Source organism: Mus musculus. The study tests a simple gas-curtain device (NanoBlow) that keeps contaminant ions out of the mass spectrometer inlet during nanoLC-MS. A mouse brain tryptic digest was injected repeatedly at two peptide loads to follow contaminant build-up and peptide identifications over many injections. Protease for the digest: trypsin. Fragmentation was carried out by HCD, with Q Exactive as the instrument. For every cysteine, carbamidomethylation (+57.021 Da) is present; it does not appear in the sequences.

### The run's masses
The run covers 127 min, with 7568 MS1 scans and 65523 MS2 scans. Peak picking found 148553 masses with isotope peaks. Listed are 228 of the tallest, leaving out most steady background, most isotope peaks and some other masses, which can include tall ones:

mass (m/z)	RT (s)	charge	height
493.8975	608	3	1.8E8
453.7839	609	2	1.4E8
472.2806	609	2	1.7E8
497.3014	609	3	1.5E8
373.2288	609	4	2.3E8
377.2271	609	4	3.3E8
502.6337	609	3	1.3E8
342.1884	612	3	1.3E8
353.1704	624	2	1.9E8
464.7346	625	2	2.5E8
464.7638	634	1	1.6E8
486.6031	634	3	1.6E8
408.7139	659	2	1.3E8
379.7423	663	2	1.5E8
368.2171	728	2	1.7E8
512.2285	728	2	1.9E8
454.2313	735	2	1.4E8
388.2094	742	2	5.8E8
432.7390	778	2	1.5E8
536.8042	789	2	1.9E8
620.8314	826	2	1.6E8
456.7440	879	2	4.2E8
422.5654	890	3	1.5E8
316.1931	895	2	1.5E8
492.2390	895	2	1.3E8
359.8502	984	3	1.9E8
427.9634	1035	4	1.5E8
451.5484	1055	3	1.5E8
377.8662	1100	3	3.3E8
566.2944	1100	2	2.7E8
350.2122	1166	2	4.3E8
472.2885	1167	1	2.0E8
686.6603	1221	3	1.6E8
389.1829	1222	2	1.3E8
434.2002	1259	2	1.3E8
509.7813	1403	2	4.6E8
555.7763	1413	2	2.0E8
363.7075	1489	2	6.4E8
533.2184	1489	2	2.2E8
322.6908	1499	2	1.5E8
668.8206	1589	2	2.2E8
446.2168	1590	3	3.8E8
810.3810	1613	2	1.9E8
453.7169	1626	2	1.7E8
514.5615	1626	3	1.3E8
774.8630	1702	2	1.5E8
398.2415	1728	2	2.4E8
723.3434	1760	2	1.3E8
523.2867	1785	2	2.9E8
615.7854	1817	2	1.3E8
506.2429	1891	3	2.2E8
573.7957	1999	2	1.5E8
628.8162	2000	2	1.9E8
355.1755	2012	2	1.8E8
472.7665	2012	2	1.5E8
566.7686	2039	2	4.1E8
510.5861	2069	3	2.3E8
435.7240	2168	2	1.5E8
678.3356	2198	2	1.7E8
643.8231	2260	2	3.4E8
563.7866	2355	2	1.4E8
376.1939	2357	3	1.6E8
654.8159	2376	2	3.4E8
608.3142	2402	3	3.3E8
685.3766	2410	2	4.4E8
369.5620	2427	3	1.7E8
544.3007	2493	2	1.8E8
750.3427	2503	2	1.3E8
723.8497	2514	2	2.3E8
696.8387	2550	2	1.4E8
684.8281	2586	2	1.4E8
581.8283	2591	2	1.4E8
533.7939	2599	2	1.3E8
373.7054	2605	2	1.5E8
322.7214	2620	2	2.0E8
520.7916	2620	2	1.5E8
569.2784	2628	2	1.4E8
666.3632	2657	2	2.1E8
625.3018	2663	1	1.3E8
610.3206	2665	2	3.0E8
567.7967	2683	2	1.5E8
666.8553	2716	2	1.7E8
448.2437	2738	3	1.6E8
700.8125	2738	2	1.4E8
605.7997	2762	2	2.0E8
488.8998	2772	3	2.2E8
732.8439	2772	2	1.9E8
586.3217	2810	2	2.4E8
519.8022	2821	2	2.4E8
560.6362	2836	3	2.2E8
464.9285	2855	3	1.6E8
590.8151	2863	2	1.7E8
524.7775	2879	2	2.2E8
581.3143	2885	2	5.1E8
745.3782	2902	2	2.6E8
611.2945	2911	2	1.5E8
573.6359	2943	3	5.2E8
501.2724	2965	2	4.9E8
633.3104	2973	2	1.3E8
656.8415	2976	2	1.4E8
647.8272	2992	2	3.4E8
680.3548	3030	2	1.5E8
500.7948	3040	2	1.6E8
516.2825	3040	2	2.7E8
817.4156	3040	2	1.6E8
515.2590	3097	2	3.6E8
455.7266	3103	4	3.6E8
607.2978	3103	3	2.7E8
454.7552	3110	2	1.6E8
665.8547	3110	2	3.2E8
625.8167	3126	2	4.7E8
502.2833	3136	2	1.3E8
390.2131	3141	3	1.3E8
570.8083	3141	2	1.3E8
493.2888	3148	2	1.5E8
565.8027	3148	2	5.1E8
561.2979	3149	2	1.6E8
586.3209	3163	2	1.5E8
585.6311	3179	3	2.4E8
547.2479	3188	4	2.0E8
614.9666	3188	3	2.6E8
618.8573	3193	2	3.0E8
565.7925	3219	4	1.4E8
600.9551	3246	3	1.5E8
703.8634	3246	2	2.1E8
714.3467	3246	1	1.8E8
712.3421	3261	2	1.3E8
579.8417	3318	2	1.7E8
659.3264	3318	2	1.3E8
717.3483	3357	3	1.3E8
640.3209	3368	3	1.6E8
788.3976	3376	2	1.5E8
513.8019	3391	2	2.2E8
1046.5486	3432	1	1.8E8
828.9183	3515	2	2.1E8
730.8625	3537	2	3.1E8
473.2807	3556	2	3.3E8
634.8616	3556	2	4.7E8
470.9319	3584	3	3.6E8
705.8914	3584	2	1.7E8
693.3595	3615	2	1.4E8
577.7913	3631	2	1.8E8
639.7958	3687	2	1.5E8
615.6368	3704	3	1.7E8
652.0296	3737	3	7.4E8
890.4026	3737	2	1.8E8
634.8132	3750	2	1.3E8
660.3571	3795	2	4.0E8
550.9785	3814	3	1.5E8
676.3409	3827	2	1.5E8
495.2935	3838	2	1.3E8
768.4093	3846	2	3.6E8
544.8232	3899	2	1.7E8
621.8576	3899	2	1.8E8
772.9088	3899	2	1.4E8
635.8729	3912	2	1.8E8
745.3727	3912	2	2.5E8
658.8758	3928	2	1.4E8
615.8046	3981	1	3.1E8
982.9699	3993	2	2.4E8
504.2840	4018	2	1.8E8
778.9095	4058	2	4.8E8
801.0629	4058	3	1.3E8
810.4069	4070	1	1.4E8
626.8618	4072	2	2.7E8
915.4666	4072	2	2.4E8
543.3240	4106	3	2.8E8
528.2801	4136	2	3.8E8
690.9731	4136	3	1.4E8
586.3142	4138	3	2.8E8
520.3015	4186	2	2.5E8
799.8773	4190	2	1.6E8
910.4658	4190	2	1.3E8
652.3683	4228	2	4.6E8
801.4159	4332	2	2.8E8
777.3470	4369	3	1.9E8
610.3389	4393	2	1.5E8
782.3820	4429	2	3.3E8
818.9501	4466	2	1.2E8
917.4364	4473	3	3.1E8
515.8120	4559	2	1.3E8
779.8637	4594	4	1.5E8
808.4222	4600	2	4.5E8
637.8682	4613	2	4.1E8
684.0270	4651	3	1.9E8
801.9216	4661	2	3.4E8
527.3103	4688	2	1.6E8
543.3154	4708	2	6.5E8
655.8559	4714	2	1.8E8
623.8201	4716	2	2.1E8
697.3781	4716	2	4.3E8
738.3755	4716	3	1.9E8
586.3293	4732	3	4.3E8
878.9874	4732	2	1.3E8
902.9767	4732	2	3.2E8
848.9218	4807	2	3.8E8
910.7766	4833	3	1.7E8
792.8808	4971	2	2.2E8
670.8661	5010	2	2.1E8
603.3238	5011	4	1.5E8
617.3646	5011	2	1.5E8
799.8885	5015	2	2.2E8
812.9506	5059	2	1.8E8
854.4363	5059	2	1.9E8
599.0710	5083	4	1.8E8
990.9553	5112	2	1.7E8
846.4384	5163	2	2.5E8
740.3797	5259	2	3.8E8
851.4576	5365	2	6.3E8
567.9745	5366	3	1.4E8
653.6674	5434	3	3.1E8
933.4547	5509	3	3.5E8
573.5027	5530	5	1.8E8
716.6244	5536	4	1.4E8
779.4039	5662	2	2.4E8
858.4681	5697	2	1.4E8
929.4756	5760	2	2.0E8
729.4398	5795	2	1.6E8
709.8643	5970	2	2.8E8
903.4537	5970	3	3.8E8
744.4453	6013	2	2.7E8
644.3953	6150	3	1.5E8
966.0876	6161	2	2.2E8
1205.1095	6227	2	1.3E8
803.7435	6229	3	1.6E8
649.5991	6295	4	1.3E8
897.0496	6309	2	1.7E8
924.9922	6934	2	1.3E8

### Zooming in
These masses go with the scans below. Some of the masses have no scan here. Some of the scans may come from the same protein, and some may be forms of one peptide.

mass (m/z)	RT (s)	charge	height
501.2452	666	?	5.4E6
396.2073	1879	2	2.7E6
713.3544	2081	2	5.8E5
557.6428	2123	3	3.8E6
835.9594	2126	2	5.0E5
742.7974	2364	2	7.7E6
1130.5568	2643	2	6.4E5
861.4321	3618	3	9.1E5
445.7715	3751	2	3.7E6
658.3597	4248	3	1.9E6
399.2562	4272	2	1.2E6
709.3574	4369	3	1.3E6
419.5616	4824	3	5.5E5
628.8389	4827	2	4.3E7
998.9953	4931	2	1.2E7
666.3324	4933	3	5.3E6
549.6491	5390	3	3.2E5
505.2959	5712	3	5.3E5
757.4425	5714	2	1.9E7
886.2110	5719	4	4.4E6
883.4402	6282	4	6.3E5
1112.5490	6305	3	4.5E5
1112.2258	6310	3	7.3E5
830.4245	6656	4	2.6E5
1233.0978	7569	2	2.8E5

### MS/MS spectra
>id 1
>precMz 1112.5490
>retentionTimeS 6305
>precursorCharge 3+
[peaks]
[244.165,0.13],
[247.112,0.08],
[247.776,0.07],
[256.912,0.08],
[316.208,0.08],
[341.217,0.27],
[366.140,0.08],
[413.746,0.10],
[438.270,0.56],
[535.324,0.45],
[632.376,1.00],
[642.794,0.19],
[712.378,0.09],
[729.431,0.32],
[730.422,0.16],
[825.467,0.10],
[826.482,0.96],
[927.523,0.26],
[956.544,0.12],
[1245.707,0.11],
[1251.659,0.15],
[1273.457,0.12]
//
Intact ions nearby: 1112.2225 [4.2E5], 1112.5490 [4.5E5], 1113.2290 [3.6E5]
Assigned peaks:
mz,ion
244.165,y2
341.217,y3
438.270,y4
535.324,y5
632.376,y6
729.431,y7
826.482,y8
413.746,y8²⁺
927.523,y9
247.112,b2
956.544,b9-H2O
Interpretation: VM[+15.9949]TTLSVLLGVDLGSMDEEEEAATPPPPPPPK picked at isotope +2 (prob. 70%); or VMTTLSVLLGVDLGSM[+15.9949]DEEEEAATPPPPPPPK picked at isotope +2 (prob. 20%)

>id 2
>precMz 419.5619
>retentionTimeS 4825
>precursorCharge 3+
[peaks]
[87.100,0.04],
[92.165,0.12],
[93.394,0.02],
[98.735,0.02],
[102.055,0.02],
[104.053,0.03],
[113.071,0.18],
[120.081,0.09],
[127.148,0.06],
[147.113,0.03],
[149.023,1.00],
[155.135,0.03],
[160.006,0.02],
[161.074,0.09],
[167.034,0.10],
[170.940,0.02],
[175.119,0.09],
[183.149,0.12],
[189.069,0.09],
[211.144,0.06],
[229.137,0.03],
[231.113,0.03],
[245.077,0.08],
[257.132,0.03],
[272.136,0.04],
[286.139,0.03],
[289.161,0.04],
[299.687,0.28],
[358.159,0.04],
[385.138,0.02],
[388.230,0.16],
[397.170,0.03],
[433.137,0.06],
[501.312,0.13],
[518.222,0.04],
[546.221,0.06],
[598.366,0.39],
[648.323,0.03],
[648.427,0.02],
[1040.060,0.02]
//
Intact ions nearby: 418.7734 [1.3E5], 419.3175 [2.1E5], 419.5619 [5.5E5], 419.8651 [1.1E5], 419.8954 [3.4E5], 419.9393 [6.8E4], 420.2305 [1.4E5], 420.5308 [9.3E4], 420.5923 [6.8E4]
Assigned peaks:
mz,ion
175.119,y1
289.161,y2
388.230,y3
501.312,y4
598.366,y5
299.687,y5²⁺
189.069,b2
433.137,b4
546.221,b5
272.136,y2-NH3
161.074,a2
358.159,internal EDL
102.055,immonium E
104.053,immonium M
Interpretation: GMEDLIPLVNR (prob. 99%)

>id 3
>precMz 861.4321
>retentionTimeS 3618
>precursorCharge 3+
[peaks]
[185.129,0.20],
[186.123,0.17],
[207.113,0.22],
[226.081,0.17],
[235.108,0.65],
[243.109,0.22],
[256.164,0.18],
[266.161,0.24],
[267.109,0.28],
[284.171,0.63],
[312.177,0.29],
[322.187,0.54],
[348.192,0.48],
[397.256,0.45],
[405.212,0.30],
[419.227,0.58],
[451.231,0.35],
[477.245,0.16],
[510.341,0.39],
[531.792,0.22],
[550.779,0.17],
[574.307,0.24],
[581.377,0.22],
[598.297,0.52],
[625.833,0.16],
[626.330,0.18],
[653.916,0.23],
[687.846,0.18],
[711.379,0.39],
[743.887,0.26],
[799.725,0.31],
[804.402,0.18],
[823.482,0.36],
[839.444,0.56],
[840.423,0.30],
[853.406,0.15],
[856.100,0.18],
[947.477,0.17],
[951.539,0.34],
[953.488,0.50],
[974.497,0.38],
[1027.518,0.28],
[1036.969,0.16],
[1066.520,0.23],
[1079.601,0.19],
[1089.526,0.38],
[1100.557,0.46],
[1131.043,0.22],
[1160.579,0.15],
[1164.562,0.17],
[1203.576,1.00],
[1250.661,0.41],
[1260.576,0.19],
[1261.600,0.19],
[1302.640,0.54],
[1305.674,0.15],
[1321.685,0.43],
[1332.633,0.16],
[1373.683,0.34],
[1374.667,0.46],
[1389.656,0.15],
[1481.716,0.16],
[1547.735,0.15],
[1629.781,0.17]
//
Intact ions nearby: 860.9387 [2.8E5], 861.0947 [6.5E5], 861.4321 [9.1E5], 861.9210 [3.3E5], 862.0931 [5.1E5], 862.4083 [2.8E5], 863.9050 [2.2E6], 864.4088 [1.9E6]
Assigned peaks:
mz,ion
284.171,y2
397.256,y3
510.341,y4
581.377,y5
823.482,y7
951.539,y8
1079.601,y9
1250.661,y11
625.833,y11²⁺
1321.685,y12
1481.716,y13
799.725,y20³⁺
185.129,b2
322.187,b3
451.231,b4
598.297,b5
711.379,b6
839.444,b7
953.488,b8
477.245,b8²⁺
1100.557,b9
550.779,b9²⁺
1260.576,b10
266.161,y2-H2O
531.792,y9-NH3²⁺
243.109,internal QN
267.109,internal HE
626.330,y11²⁺ iso1
Interpretation: LAHEFLQNFCAGNQQNQALLHK picked at isotope +1 (prob. 85%); or something unlisted (prob. 15%)

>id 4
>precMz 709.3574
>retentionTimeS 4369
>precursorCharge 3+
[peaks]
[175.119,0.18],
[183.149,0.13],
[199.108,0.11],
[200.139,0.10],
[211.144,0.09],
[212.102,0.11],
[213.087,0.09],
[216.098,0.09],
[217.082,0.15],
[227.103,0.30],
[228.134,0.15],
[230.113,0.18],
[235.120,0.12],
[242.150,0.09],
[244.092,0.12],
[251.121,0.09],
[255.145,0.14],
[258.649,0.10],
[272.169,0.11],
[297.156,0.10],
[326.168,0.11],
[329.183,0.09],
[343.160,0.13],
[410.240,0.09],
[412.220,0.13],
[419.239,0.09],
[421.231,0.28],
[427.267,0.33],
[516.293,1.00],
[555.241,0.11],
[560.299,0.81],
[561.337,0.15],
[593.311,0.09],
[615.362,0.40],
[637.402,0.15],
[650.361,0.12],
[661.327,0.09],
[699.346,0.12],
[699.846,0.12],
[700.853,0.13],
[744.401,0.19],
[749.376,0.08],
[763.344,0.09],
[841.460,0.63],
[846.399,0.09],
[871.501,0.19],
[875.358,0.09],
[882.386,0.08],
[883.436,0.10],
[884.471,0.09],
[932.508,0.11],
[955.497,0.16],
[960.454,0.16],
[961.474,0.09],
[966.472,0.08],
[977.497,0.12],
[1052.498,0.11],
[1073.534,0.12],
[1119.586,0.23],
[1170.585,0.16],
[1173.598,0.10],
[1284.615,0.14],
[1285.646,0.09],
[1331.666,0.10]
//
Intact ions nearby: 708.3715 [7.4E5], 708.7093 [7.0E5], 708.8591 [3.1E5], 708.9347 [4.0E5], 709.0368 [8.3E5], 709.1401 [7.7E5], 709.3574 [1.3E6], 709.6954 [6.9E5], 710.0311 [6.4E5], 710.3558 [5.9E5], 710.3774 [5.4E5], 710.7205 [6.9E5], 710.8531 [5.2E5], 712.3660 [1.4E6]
Assigned peaks:
mz,ion
175.119,y1
272.169,y2
419.239,y3
516.293,y4
258.649,y4²⁺
615.362,y5
744.401,y6
841.460,y7
421.231,y7²⁺
955.497,y8
200.139,b2
427.267,b4
637.402,b6
1170.585,b11
1284.615,b12
255.145,y2-NH3
412.220,y7-H2O²⁺
297.156,b3-NH3
410.240,b4-NH3
183.149,internal IP-CO
199.108,internal PE-CO
211.144,internal IP
212.102,internal NP
216.098,internal EN-CO
217.082,internal DT
227.103,internal PE
228.134,internal NI
244.092,internal EN
326.168,internal PEV
Interpretation: KANIPIMDTGENPEVPFPR picked at isotope +1 (prob. 85%); or something unlisted (prob. 15%)

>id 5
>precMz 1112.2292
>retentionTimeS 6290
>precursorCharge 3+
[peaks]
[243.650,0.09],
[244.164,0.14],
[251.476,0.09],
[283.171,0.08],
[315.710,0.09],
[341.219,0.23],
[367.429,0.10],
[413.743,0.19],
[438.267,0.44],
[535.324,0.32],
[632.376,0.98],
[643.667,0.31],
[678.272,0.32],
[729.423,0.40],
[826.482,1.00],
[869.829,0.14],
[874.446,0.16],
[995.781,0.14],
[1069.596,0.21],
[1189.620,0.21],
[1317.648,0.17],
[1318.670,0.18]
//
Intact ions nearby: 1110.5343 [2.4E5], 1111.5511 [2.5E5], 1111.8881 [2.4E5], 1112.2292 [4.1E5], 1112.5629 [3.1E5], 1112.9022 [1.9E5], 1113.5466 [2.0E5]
Assigned peaks:
mz,ion
244.164,y2
341.219,y3
438.267,y4
535.324,y5
632.376,y6
729.423,y7
826.482,y8
413.743,y8²⁺
1069.596,y11
Interpretation: VM[+15.9949]TTLSVLLGVDLGSMDEEEEAATPPPPPPPK picked at isotope +1 (prob. 45%); or VMTTLSVLLGVDLGSM[+15.9949]DEEEEAATPPPPPPPK picked at isotope +1 (prob. 45%)

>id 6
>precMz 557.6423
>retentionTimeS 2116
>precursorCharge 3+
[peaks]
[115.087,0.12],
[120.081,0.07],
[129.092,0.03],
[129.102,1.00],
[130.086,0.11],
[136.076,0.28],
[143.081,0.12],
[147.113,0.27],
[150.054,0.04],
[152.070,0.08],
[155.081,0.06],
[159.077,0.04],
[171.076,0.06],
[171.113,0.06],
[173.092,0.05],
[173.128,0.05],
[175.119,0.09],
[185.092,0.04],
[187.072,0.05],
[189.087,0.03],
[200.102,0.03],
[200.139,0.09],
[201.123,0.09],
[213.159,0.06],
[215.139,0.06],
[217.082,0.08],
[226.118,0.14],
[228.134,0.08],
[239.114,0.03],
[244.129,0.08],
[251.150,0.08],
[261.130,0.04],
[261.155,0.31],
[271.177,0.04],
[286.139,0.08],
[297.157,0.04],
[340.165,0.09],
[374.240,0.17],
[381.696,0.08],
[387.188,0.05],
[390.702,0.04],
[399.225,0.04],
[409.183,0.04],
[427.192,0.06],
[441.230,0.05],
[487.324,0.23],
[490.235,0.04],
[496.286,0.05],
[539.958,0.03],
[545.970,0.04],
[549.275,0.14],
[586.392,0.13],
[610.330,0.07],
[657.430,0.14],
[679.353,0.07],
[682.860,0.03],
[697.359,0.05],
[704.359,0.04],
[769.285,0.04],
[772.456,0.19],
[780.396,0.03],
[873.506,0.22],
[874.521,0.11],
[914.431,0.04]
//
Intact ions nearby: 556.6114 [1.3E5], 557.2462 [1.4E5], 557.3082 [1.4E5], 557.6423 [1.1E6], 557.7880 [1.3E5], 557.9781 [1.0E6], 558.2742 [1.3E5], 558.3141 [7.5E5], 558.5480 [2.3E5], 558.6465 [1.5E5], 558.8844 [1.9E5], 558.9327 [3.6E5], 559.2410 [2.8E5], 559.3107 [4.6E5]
Assigned peaks:
mz,ion
147.113,y1
261.155,y2
374.240,y3
487.324,y4
586.392,y5
657.430,y6
772.456,y7
873.506,y8
143.081,b2
271.177,b3
496.286,b6
610.330,b7
697.359,b8
129.102,y1-H2O
130.086,y1-NH3
244.129,y2-NH3
297.157,b7-NH3²⁺
679.353,b8-H2O
780.396,b9-H2O
390.702,b9-H2O²⁺
441.230,b10-H2O²⁺
115.087,a2
155.081,internal PG
159.077,internal DA-CO
171.076,internal ST-H2O
171.113,internal AV
187.072,internal DA
189.087,internal ST
200.139,internal AK
213.159,internal VL
217.082,internal TD
226.118,internal PGA
228.134,internal LN
286.139,internal DAV
387.188,internal TDAV
399.225,internal DAVL
427.192,internal PGANS
Interpretation: AAKPGANSTTDAVLLNK (prob. 99%)

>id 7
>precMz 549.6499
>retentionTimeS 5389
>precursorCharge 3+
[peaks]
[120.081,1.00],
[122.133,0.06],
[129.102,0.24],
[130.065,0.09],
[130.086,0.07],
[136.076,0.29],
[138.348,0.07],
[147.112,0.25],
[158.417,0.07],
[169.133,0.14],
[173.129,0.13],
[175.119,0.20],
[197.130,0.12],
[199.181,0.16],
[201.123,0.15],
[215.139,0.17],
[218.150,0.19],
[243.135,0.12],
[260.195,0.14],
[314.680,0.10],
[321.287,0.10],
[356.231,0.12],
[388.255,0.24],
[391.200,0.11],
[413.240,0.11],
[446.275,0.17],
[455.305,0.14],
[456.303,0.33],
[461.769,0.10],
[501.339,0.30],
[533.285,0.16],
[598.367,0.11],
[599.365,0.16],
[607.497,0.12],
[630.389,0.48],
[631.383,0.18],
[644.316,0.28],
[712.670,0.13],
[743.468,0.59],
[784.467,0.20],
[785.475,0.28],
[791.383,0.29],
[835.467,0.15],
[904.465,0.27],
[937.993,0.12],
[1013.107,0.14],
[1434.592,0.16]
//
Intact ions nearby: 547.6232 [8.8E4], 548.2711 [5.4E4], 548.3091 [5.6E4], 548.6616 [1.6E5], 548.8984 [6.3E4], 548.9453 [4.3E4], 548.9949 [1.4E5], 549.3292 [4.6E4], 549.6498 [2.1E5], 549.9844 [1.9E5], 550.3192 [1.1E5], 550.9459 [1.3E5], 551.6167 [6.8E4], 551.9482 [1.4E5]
Assigned peaks:
mz,ion
147.112,y1
218.150,y2
388.255,y4
501.339,y5
630.389,y6
743.468,y7
356.231,b3
644.316,b5
791.383,b6
904.465,b7
129.102,y1-H2O
130.086,y1-NH3
201.123,y2-NH3
215.139,internal IE-CO
243.135,internal IE
413.240,internal IEIG
120.081,immonium F
Interpretation: KNICQFLIEIGLAK (prob. 99%)

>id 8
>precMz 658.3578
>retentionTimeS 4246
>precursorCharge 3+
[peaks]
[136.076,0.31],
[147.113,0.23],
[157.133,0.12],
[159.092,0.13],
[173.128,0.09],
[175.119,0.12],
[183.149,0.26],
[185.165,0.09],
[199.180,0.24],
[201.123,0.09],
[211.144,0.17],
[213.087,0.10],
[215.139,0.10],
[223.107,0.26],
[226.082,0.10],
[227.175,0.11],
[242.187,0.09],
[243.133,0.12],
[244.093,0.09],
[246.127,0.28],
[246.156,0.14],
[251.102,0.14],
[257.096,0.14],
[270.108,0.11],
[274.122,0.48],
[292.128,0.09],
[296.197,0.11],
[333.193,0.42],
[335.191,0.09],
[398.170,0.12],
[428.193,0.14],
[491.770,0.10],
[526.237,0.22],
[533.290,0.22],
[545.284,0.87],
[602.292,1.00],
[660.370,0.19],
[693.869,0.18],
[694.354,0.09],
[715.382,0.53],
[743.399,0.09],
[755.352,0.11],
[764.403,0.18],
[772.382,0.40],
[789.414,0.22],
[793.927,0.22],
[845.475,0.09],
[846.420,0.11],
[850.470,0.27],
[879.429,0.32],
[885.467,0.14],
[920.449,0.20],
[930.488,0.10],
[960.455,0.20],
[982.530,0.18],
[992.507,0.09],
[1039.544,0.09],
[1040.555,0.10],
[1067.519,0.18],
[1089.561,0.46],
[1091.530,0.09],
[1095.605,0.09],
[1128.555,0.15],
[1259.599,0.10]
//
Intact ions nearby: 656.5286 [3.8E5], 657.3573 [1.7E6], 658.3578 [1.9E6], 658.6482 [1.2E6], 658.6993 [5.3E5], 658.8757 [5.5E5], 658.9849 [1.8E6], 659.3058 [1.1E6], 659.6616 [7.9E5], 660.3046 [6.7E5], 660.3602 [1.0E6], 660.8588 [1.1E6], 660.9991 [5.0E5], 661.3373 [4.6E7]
Assigned peaks:
mz,ion
147.113,y1
335.191,y3
533.290,y5
845.475,y8
982.530,y9
491.770,y9²⁺
1095.605,y10
693.869,y12²⁺
743.399,y13²⁺
793.927,y14²⁺
850.470,y15²⁺
930.488,y16²⁺
274.122,b2
159.092,y3-H2O²⁺
246.127,a2
136.076,immonium Y
Interpretation: LCLTVYQLHALQPTSTK (prob. 99%)

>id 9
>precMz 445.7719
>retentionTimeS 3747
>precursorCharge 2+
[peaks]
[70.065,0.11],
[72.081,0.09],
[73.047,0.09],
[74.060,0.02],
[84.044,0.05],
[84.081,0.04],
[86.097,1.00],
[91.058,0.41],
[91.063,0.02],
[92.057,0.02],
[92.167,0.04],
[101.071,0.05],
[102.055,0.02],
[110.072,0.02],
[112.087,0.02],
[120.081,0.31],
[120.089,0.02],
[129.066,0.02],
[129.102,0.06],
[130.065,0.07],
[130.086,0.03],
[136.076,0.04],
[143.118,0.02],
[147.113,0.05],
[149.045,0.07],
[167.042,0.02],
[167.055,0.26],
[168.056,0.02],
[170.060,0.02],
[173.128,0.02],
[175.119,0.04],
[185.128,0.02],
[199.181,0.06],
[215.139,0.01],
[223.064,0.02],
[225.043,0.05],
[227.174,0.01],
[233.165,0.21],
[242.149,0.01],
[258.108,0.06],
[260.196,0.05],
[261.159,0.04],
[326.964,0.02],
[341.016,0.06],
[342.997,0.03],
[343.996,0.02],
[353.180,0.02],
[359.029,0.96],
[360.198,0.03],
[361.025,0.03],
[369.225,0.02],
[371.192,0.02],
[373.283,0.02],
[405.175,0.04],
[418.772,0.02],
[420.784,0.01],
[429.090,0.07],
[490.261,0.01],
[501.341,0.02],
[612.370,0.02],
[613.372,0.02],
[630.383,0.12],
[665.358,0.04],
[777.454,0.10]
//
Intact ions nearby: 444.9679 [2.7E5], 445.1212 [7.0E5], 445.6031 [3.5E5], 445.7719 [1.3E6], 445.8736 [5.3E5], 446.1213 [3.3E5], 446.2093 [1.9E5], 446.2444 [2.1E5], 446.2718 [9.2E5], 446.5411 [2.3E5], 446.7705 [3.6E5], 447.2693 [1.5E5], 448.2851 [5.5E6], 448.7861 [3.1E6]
Assigned peaks:
mz,ion
147.113,y1
260.196,y2
373.283,y3
501.341,y4
630.383,y5
777.454,y6
261.159,b2
129.102,y1-H2O
130.086,y1-NH3
612.370,y5-H2O
233.165,a2
353.180,internal EQI-H2O
371.192,internal EQI
405.175,internal FEQ
84.044,immonium E-H2O
84.081,immonium K-NH3
86.097,immonium L/I
101.071,immonium Q
102.055,immonium E
120.081,immonium F
Interpretation: LFEQILK (prob. 99%)

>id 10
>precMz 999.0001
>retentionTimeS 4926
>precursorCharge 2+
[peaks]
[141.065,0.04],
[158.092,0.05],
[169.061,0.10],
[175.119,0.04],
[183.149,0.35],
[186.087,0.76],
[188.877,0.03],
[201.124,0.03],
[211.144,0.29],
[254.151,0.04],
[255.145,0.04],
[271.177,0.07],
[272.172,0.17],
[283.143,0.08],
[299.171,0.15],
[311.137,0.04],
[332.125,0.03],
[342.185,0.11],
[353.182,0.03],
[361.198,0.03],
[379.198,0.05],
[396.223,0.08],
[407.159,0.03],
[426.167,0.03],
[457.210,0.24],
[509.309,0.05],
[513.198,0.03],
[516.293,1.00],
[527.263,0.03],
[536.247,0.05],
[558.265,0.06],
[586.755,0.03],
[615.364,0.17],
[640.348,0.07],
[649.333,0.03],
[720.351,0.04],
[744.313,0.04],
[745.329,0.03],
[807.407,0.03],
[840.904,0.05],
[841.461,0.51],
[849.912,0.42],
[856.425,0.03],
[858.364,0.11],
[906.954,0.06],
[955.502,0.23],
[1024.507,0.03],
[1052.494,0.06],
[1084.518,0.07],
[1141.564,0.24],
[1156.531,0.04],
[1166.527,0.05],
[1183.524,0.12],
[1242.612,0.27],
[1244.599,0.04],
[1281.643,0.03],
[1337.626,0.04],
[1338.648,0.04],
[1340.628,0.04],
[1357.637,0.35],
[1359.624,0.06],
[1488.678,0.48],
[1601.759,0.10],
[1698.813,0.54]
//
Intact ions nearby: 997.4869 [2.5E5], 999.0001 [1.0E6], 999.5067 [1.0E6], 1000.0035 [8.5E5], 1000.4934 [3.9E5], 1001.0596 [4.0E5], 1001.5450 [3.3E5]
Assigned peaks:
mz,ion
175.119,y1
272.172,y2
516.293,y4
615.364,y5
841.461,y7
955.502,y8
1141.564,y10
1242.612,y11
1357.637,y12
1488.678,y13
1601.759,y14
1698.813,y15
849.912,y15²⁺
186.087,b2
299.171,b3
396.223,b4
509.309,b5
640.348,b6
856.425,b8
1156.531,b11
255.145,y2-NH3
840.904,y15-H2O²⁺
169.061,b2-NH3
379.198,b4-NH3
158.092,a2
271.177,a3
183.149,internal IP-CO
211.144,internal IP
342.185,internal PIM
457.210,internal PIMD
Interpretation: ANIPIMDTGENPEVPFPR (prob. 99%)

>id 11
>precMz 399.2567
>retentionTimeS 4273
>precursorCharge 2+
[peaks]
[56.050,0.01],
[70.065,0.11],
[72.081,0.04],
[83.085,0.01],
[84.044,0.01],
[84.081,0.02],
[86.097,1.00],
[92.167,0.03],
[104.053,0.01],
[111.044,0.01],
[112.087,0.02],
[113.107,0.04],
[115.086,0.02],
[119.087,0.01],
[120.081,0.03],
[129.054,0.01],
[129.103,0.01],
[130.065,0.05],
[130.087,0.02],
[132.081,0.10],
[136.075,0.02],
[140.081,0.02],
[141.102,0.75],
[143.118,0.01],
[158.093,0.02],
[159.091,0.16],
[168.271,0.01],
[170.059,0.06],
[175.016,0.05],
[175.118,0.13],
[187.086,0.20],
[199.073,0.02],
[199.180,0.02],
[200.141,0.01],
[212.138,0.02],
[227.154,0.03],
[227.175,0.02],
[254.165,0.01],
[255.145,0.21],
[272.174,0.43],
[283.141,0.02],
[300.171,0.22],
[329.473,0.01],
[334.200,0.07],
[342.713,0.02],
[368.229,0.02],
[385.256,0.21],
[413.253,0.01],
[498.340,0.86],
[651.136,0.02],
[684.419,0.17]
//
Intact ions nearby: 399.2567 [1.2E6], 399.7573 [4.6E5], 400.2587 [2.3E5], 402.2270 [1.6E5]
Assigned peaks:
mz,ion
175.118,y1
385.256,y3
498.340,y4
300.171,b3
413.253,b4
158.093,y1-NH3
368.229,y3-NH3
283.141,b3-NH3
272.174,a3
70.065,immonium P
84.081,immonium K-NH3
86.097,immonium L/I
112.087,immonium R-NH3
Interpretation: KGNLPIR (prob. 75%); or something unlisted (prob. 25%)

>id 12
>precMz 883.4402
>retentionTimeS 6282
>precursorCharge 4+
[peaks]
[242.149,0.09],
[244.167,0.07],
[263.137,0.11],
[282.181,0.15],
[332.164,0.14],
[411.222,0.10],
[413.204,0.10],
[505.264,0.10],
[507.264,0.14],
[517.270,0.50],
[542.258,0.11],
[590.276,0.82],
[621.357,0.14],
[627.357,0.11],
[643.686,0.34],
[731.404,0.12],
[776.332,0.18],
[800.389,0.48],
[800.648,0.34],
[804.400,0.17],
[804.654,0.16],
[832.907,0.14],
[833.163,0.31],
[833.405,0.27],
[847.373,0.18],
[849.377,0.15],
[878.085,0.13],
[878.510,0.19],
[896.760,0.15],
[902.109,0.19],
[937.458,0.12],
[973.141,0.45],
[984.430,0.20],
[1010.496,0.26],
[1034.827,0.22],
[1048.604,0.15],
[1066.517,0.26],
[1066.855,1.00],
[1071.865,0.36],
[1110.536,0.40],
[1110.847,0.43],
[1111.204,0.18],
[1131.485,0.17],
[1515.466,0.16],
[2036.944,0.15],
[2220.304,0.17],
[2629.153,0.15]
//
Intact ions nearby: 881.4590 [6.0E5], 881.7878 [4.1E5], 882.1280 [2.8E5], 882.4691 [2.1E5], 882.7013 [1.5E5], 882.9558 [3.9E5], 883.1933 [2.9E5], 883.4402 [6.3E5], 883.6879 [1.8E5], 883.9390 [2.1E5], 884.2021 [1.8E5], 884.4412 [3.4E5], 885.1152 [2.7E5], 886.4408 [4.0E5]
Assigned peaks:
mz,ion
590.276,y5
776.332,y7
847.373,y8
984.430,y9
1131.485,y10
896.760,y23³⁺
1010.496,y26³⁺
1066.517,y28³⁺
832.907,y29⁴⁺
332.164,b3
282.181,internal PAL
411.222,internal PALE
833.163,y29⁴⁺ iso1
1066.855,y28³⁺ iso1
Interpretation: TVMPALEVAQLRPACEQIYNLFHAADPCASR picked at isotope +2 (prob. 75%); or TVMPALEVAQLRPACEQIYN[+0.9840]LFHAADPCASR picked at isotope +1 (prob. 5%); or something unlisted (prob. 20%)

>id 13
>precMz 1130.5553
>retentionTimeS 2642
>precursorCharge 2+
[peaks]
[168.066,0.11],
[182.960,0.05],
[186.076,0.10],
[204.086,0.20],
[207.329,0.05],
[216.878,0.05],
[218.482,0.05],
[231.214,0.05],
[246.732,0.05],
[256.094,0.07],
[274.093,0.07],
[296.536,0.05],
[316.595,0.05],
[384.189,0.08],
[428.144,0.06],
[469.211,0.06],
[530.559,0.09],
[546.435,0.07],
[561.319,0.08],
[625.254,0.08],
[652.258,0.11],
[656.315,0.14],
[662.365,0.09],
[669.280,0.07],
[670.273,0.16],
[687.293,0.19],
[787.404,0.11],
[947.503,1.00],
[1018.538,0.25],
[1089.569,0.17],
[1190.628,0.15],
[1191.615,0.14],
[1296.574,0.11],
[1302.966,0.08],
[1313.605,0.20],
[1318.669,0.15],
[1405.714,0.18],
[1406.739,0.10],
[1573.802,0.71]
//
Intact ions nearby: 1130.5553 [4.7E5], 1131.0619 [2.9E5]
Assigned peaks:
mz,ion
561.319,y5
662.365,y6
947.503,y9
1018.538,y10
1089.569,y11
1190.628,y12
1318.669,y13
1405.714,y14
1573.802,y16
787.404,y16²⁺
687.293,b7
1313.605,b14
256.094,b3-H2O
669.280,b7-H2O
670.273,b7-NH3
1296.574,b14-NH3
384.189,internal PASQ
Interpretation: GSELGNEPASQTAAPSTTSEVVK (prob. 90%)

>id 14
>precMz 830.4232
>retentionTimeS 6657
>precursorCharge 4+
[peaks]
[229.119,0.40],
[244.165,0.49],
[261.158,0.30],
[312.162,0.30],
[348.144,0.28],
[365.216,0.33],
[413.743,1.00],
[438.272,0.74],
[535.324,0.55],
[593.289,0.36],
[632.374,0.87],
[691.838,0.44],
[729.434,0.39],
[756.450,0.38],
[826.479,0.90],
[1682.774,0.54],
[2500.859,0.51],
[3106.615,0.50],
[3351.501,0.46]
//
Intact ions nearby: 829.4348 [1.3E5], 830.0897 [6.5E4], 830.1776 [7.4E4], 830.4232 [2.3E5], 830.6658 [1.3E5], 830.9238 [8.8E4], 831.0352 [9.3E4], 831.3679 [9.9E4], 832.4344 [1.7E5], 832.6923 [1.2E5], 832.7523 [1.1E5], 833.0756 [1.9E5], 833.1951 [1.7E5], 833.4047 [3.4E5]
Assigned peaks:
mz,ion
244.165,y2
438.272,y4
535.324,y5
632.374,y6
729.434,y7
365.216,y7²⁺
826.479,y8
413.743,y8²⁺
1682.774,y16-H2O
229.119,internal DL
Interpretation: VMTTLSVLLGVDLGSMDEEEEAATPPPPPPPK picked at isotope +1 (prob. 60%); or something unlisted (prob. 40%)

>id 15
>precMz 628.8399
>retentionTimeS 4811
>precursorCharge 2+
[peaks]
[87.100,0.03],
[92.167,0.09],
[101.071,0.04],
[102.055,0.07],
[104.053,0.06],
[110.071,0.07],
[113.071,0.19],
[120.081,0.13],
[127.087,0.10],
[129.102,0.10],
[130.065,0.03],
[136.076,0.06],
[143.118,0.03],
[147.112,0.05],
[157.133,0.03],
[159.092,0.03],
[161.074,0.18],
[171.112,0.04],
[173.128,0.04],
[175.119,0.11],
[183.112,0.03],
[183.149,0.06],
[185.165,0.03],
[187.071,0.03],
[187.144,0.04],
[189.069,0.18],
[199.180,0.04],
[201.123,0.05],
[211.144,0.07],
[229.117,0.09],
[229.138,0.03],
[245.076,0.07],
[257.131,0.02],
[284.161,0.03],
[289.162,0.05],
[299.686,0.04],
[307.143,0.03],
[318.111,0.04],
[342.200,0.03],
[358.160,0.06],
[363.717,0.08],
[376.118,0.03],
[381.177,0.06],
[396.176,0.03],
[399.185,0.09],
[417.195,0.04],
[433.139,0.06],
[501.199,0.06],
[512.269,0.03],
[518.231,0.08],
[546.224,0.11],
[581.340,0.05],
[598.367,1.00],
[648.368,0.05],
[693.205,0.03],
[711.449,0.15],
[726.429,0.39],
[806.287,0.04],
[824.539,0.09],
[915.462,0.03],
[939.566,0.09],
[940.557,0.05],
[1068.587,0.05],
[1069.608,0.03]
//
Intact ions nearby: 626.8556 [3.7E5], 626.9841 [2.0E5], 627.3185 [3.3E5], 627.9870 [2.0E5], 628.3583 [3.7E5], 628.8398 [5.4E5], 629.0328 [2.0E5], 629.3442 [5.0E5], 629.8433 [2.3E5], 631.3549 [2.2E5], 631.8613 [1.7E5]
The same neutral mass as scan 2, in a different charge state and at about the same time. Shared peaks include scan 2's b2, b4, b5, y1, y2, y5 and y5²⁺.
Assigned peaks:
mz,ion
175.119,y1
289.162,y2
598.367,y5
299.686,y5²⁺
711.449,y6
824.539,y7
939.566,y8
189.069,b2
318.111,b3
433.139,b4
546.224,b5
581.340,y5-NH3
161.074,a2
518.231,a5
183.149,internal IP-CO
201.123,internal DL-CO
211.144,internal IP
229.117,internal DL
245.076,internal ED
342.200,internal DLI
358.160,internal EDL
376.118,internal MED
102.055,immonium E
104.053,immonium M
Interpretation: GMEDLIPLVNR (prob. 99%)

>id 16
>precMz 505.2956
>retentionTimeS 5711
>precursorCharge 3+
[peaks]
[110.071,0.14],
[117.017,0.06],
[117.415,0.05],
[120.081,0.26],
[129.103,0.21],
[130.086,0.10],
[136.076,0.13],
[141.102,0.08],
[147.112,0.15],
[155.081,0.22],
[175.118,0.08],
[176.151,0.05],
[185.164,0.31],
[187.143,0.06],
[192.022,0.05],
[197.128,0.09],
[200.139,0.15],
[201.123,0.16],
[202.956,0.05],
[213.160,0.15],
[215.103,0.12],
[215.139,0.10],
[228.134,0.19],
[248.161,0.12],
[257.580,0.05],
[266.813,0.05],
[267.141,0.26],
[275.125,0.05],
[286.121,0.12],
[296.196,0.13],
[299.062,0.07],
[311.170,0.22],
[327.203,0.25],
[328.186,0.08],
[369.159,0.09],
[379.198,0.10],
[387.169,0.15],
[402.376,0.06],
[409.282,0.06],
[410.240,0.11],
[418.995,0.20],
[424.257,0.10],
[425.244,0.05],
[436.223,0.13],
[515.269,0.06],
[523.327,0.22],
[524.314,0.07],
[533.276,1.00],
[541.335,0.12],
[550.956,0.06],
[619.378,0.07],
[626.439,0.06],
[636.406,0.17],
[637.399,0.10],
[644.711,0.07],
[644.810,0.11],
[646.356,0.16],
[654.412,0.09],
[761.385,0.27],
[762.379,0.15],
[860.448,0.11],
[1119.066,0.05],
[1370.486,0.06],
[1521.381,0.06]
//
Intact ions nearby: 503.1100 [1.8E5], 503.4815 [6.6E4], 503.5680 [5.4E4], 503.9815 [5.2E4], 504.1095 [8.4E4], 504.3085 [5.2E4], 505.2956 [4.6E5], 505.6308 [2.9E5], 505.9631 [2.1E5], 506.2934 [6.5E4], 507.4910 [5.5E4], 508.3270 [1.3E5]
Assigned peaks:
mz,ion
147.112,y1
248.161,y2
379.198,y3
436.223,y4
533.276,y5
267.141,y5²⁺
646.356,y6
761.385,y7
860.448,y8
213.160,b2
327.203,b3
541.335,b5
654.412,b6
129.103,y1-H2O
130.086,y1-NH3
515.269,y5-H2O
523.327,b5-H2O
524.314,b5-NH3
636.406,b6-H2O
637.399,b6-NH3
185.164,a2
155.081,internal PG
187.143,internal LT-CO
197.128,internal LT-H2O
200.139,internal LN-CO
215.103,internal VD
215.139,internal LT
228.134,internal LN
286.121,internal PGM
328.186,internal LVD
387.169,internal PGMT
Interpretation: VLNLTLVDLPGMTK (prob. 99%)

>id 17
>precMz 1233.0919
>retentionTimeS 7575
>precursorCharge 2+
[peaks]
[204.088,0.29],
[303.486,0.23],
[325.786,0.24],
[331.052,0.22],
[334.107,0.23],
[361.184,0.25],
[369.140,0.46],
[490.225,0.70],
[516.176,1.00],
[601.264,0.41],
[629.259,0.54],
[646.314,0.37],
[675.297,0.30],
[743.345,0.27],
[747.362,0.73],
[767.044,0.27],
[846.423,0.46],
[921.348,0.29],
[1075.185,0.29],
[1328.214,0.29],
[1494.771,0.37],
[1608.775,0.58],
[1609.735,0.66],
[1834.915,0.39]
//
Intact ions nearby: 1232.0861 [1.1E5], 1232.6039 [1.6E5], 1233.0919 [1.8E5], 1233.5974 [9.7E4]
Assigned peaks: no assignments
Interpretation: unknown
Seems to contain ions of: QAADMILLDDNFASIVTGVEEGR, 2+, precursor 1232.59. Ions: y3 361.184, y4 490.225, y6 646.314, y7 747.362, y17 1834.915

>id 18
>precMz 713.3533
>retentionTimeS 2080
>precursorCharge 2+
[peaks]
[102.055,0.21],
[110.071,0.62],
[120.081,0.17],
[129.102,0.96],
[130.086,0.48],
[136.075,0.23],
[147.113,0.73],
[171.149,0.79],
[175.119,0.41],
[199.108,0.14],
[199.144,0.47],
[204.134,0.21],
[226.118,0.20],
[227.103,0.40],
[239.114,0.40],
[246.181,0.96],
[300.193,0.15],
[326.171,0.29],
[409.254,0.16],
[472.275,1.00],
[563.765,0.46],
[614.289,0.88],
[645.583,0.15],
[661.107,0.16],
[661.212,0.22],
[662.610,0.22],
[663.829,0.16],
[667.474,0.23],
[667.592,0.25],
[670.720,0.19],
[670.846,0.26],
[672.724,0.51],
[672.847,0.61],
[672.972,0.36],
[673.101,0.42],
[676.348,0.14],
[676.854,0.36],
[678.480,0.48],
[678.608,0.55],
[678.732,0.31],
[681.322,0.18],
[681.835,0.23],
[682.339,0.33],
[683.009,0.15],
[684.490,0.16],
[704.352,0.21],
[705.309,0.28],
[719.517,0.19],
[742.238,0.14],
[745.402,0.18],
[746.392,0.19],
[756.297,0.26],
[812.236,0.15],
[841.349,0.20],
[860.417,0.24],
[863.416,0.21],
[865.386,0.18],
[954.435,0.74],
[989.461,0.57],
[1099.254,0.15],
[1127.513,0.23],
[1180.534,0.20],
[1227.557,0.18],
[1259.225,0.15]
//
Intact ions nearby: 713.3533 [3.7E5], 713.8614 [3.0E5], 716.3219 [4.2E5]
Assigned peaks:
mz,ion
147.113,y1
246.181,y2
472.275,y4
745.402,y6
860.417,y7
989.461,y8
563.765,y9²⁺
1227.557,y10
614.289,y10²⁺
663.829,y11²⁺
199.144,b2
300.193,b3
681.322,b6
841.349,b7
954.435,b8
1180.534,b10
129.102,y1-H2O
130.086,y1-NH3
171.149,a2
704.352,precursor-H2O²⁺
199.108,internal PE-CO
227.103,internal PE
239.114,internal TH
326.171,internal PEV
102.055,immonium E
110.071,immonium H
Interpretation: VVTHEDCIPEVK (prob. 99%)

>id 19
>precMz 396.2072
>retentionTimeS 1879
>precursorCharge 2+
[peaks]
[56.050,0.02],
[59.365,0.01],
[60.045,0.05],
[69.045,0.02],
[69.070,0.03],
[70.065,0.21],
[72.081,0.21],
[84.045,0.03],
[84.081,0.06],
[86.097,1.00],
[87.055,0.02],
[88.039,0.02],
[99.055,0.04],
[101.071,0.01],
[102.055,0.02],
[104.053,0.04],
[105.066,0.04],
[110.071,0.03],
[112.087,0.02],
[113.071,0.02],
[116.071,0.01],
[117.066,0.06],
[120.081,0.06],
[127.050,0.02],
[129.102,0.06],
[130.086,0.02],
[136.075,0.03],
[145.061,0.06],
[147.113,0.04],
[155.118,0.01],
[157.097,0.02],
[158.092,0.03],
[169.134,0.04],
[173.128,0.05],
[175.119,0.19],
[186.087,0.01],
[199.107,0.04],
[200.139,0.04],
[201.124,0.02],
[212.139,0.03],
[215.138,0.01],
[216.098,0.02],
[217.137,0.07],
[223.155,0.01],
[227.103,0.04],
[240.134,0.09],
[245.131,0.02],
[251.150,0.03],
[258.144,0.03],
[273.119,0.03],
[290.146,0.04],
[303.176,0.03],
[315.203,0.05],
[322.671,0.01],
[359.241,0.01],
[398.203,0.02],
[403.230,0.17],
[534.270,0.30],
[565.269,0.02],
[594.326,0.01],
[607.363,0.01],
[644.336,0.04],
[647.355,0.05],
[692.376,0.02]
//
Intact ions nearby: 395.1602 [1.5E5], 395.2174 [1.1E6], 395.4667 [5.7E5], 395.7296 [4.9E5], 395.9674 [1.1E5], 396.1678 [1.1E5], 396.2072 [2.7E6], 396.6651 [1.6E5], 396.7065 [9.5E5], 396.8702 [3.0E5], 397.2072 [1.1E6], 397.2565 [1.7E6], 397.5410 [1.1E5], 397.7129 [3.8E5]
Assigned peaks:
mz,ion
175.119,y1
290.146,y2
403.230,y3
534.270,y4
647.355,y5
145.061,b2
258.144,b3
158.092,y1-NH3
273.119,y2-NH3
127.050,b2-H2O
240.134,b3-H2O
117.066,a2
173.128,internal SI-CO
201.124,internal SI
217.137,internal IM-CO
245.131,internal IM
60.045,immonium S
86.097,immonium L/I
88.039,immonium D
104.053,immonium M
112.087,immonium R-NH3
Interpretation: GSIMLDR (prob. 85%); or something unlisted (prob. 15%)

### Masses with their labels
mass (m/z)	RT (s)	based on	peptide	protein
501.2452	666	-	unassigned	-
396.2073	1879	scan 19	GSIMLDR	-
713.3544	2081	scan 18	VVTHEDCIPEVK	Itpr1
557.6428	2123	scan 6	AAKPGANSTTDAVLLNK	Itpr1
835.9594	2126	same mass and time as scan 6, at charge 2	AAKPGANSTTDAVLLNK	Itpr1
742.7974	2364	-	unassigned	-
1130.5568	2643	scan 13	GSELGNEPASQTAAPSTTSEVVK	Pitpnm1
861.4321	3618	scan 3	LAHEFLQNFCAGNQQNQALLHK picked at isotope +1	Itpr1
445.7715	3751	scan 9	LFEQILK	Camk1d (or a close relative)
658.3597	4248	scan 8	LCLTVYQLHALQPTSTK	Rogdi
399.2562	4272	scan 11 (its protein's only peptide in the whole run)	KGNLPIR (uncertain)	Dusp7, if the peptide is right (rests on one peptide)
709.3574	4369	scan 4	KANIPIMDTGENPEVPFPR picked at isotope +1	Atp6v0a1
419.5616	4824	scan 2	GMEDLIPLVNR	Dnm1
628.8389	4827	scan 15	GMEDLIPLVNR	Dnm1
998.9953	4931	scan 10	ANIPIMDTGENPEVPFPR	Atp6v0a1
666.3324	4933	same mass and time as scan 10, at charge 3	ANIPIMDTGENPEVPFPR	Atp6v0a1
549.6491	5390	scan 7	KNICQFLIEIGLAK	Eif1
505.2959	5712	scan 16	VLNLTLVDLPGMTK	Dnm1
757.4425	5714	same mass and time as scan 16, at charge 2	VLNLTLVDLPGMTK	Dnm1
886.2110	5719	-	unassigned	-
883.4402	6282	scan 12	TVMPALEVAQLRPACEQIYNLFHAADPCASR picked at isotope +2 (uncertain)	Pitpnm1
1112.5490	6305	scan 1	VM[+15.9949]TTLSVLLGVDLGSMDEEEEAATPPPPPPPK picked at isotope +2 (site uncertain)	Stip1
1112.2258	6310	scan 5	VM[+15.9949]TTLSVLLGVDLGSMDEEEEAATPPPPPPPK picked at isotope +1 (site uncertain)	Stip1
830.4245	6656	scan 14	VMTTLSVLLGVDLGSMDEEEEAATPPPPPPPK picked at isotope +1 (uncertain)	Stip1, if the peptide is right
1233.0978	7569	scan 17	unassigned	-

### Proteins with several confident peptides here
- Scans 2, 15 and 16: 2 peptides of Dynamin-1 (Dnm1, P39053). These scans cover residues 5-15 and 129-142 of its 867 residues.
- Scans 3, 6 and 18: 3 peptides of Inositol 1,4,5-trisphosphate-gated calcium channel ITPR1 (Itpr1, P11881). These scans cover residues 75-91, 1236-1257 and 1408-1419 of its 2749 residues.
- Scans 4 and 10: 2 peptides of V-type proton ATPase 116 kDa subunit a 1 (Atp6v0a1, Q9Z1G4). These scans cover residues 74-92 of its 839 residues.
- Scans 12 and 13: 2 peptides of Membrane-associated phosphatidylinositol transfer protein 1 (Pitpnm1, O35954). These scans cover residues 708-738 and 804-826 of its 1243 residues.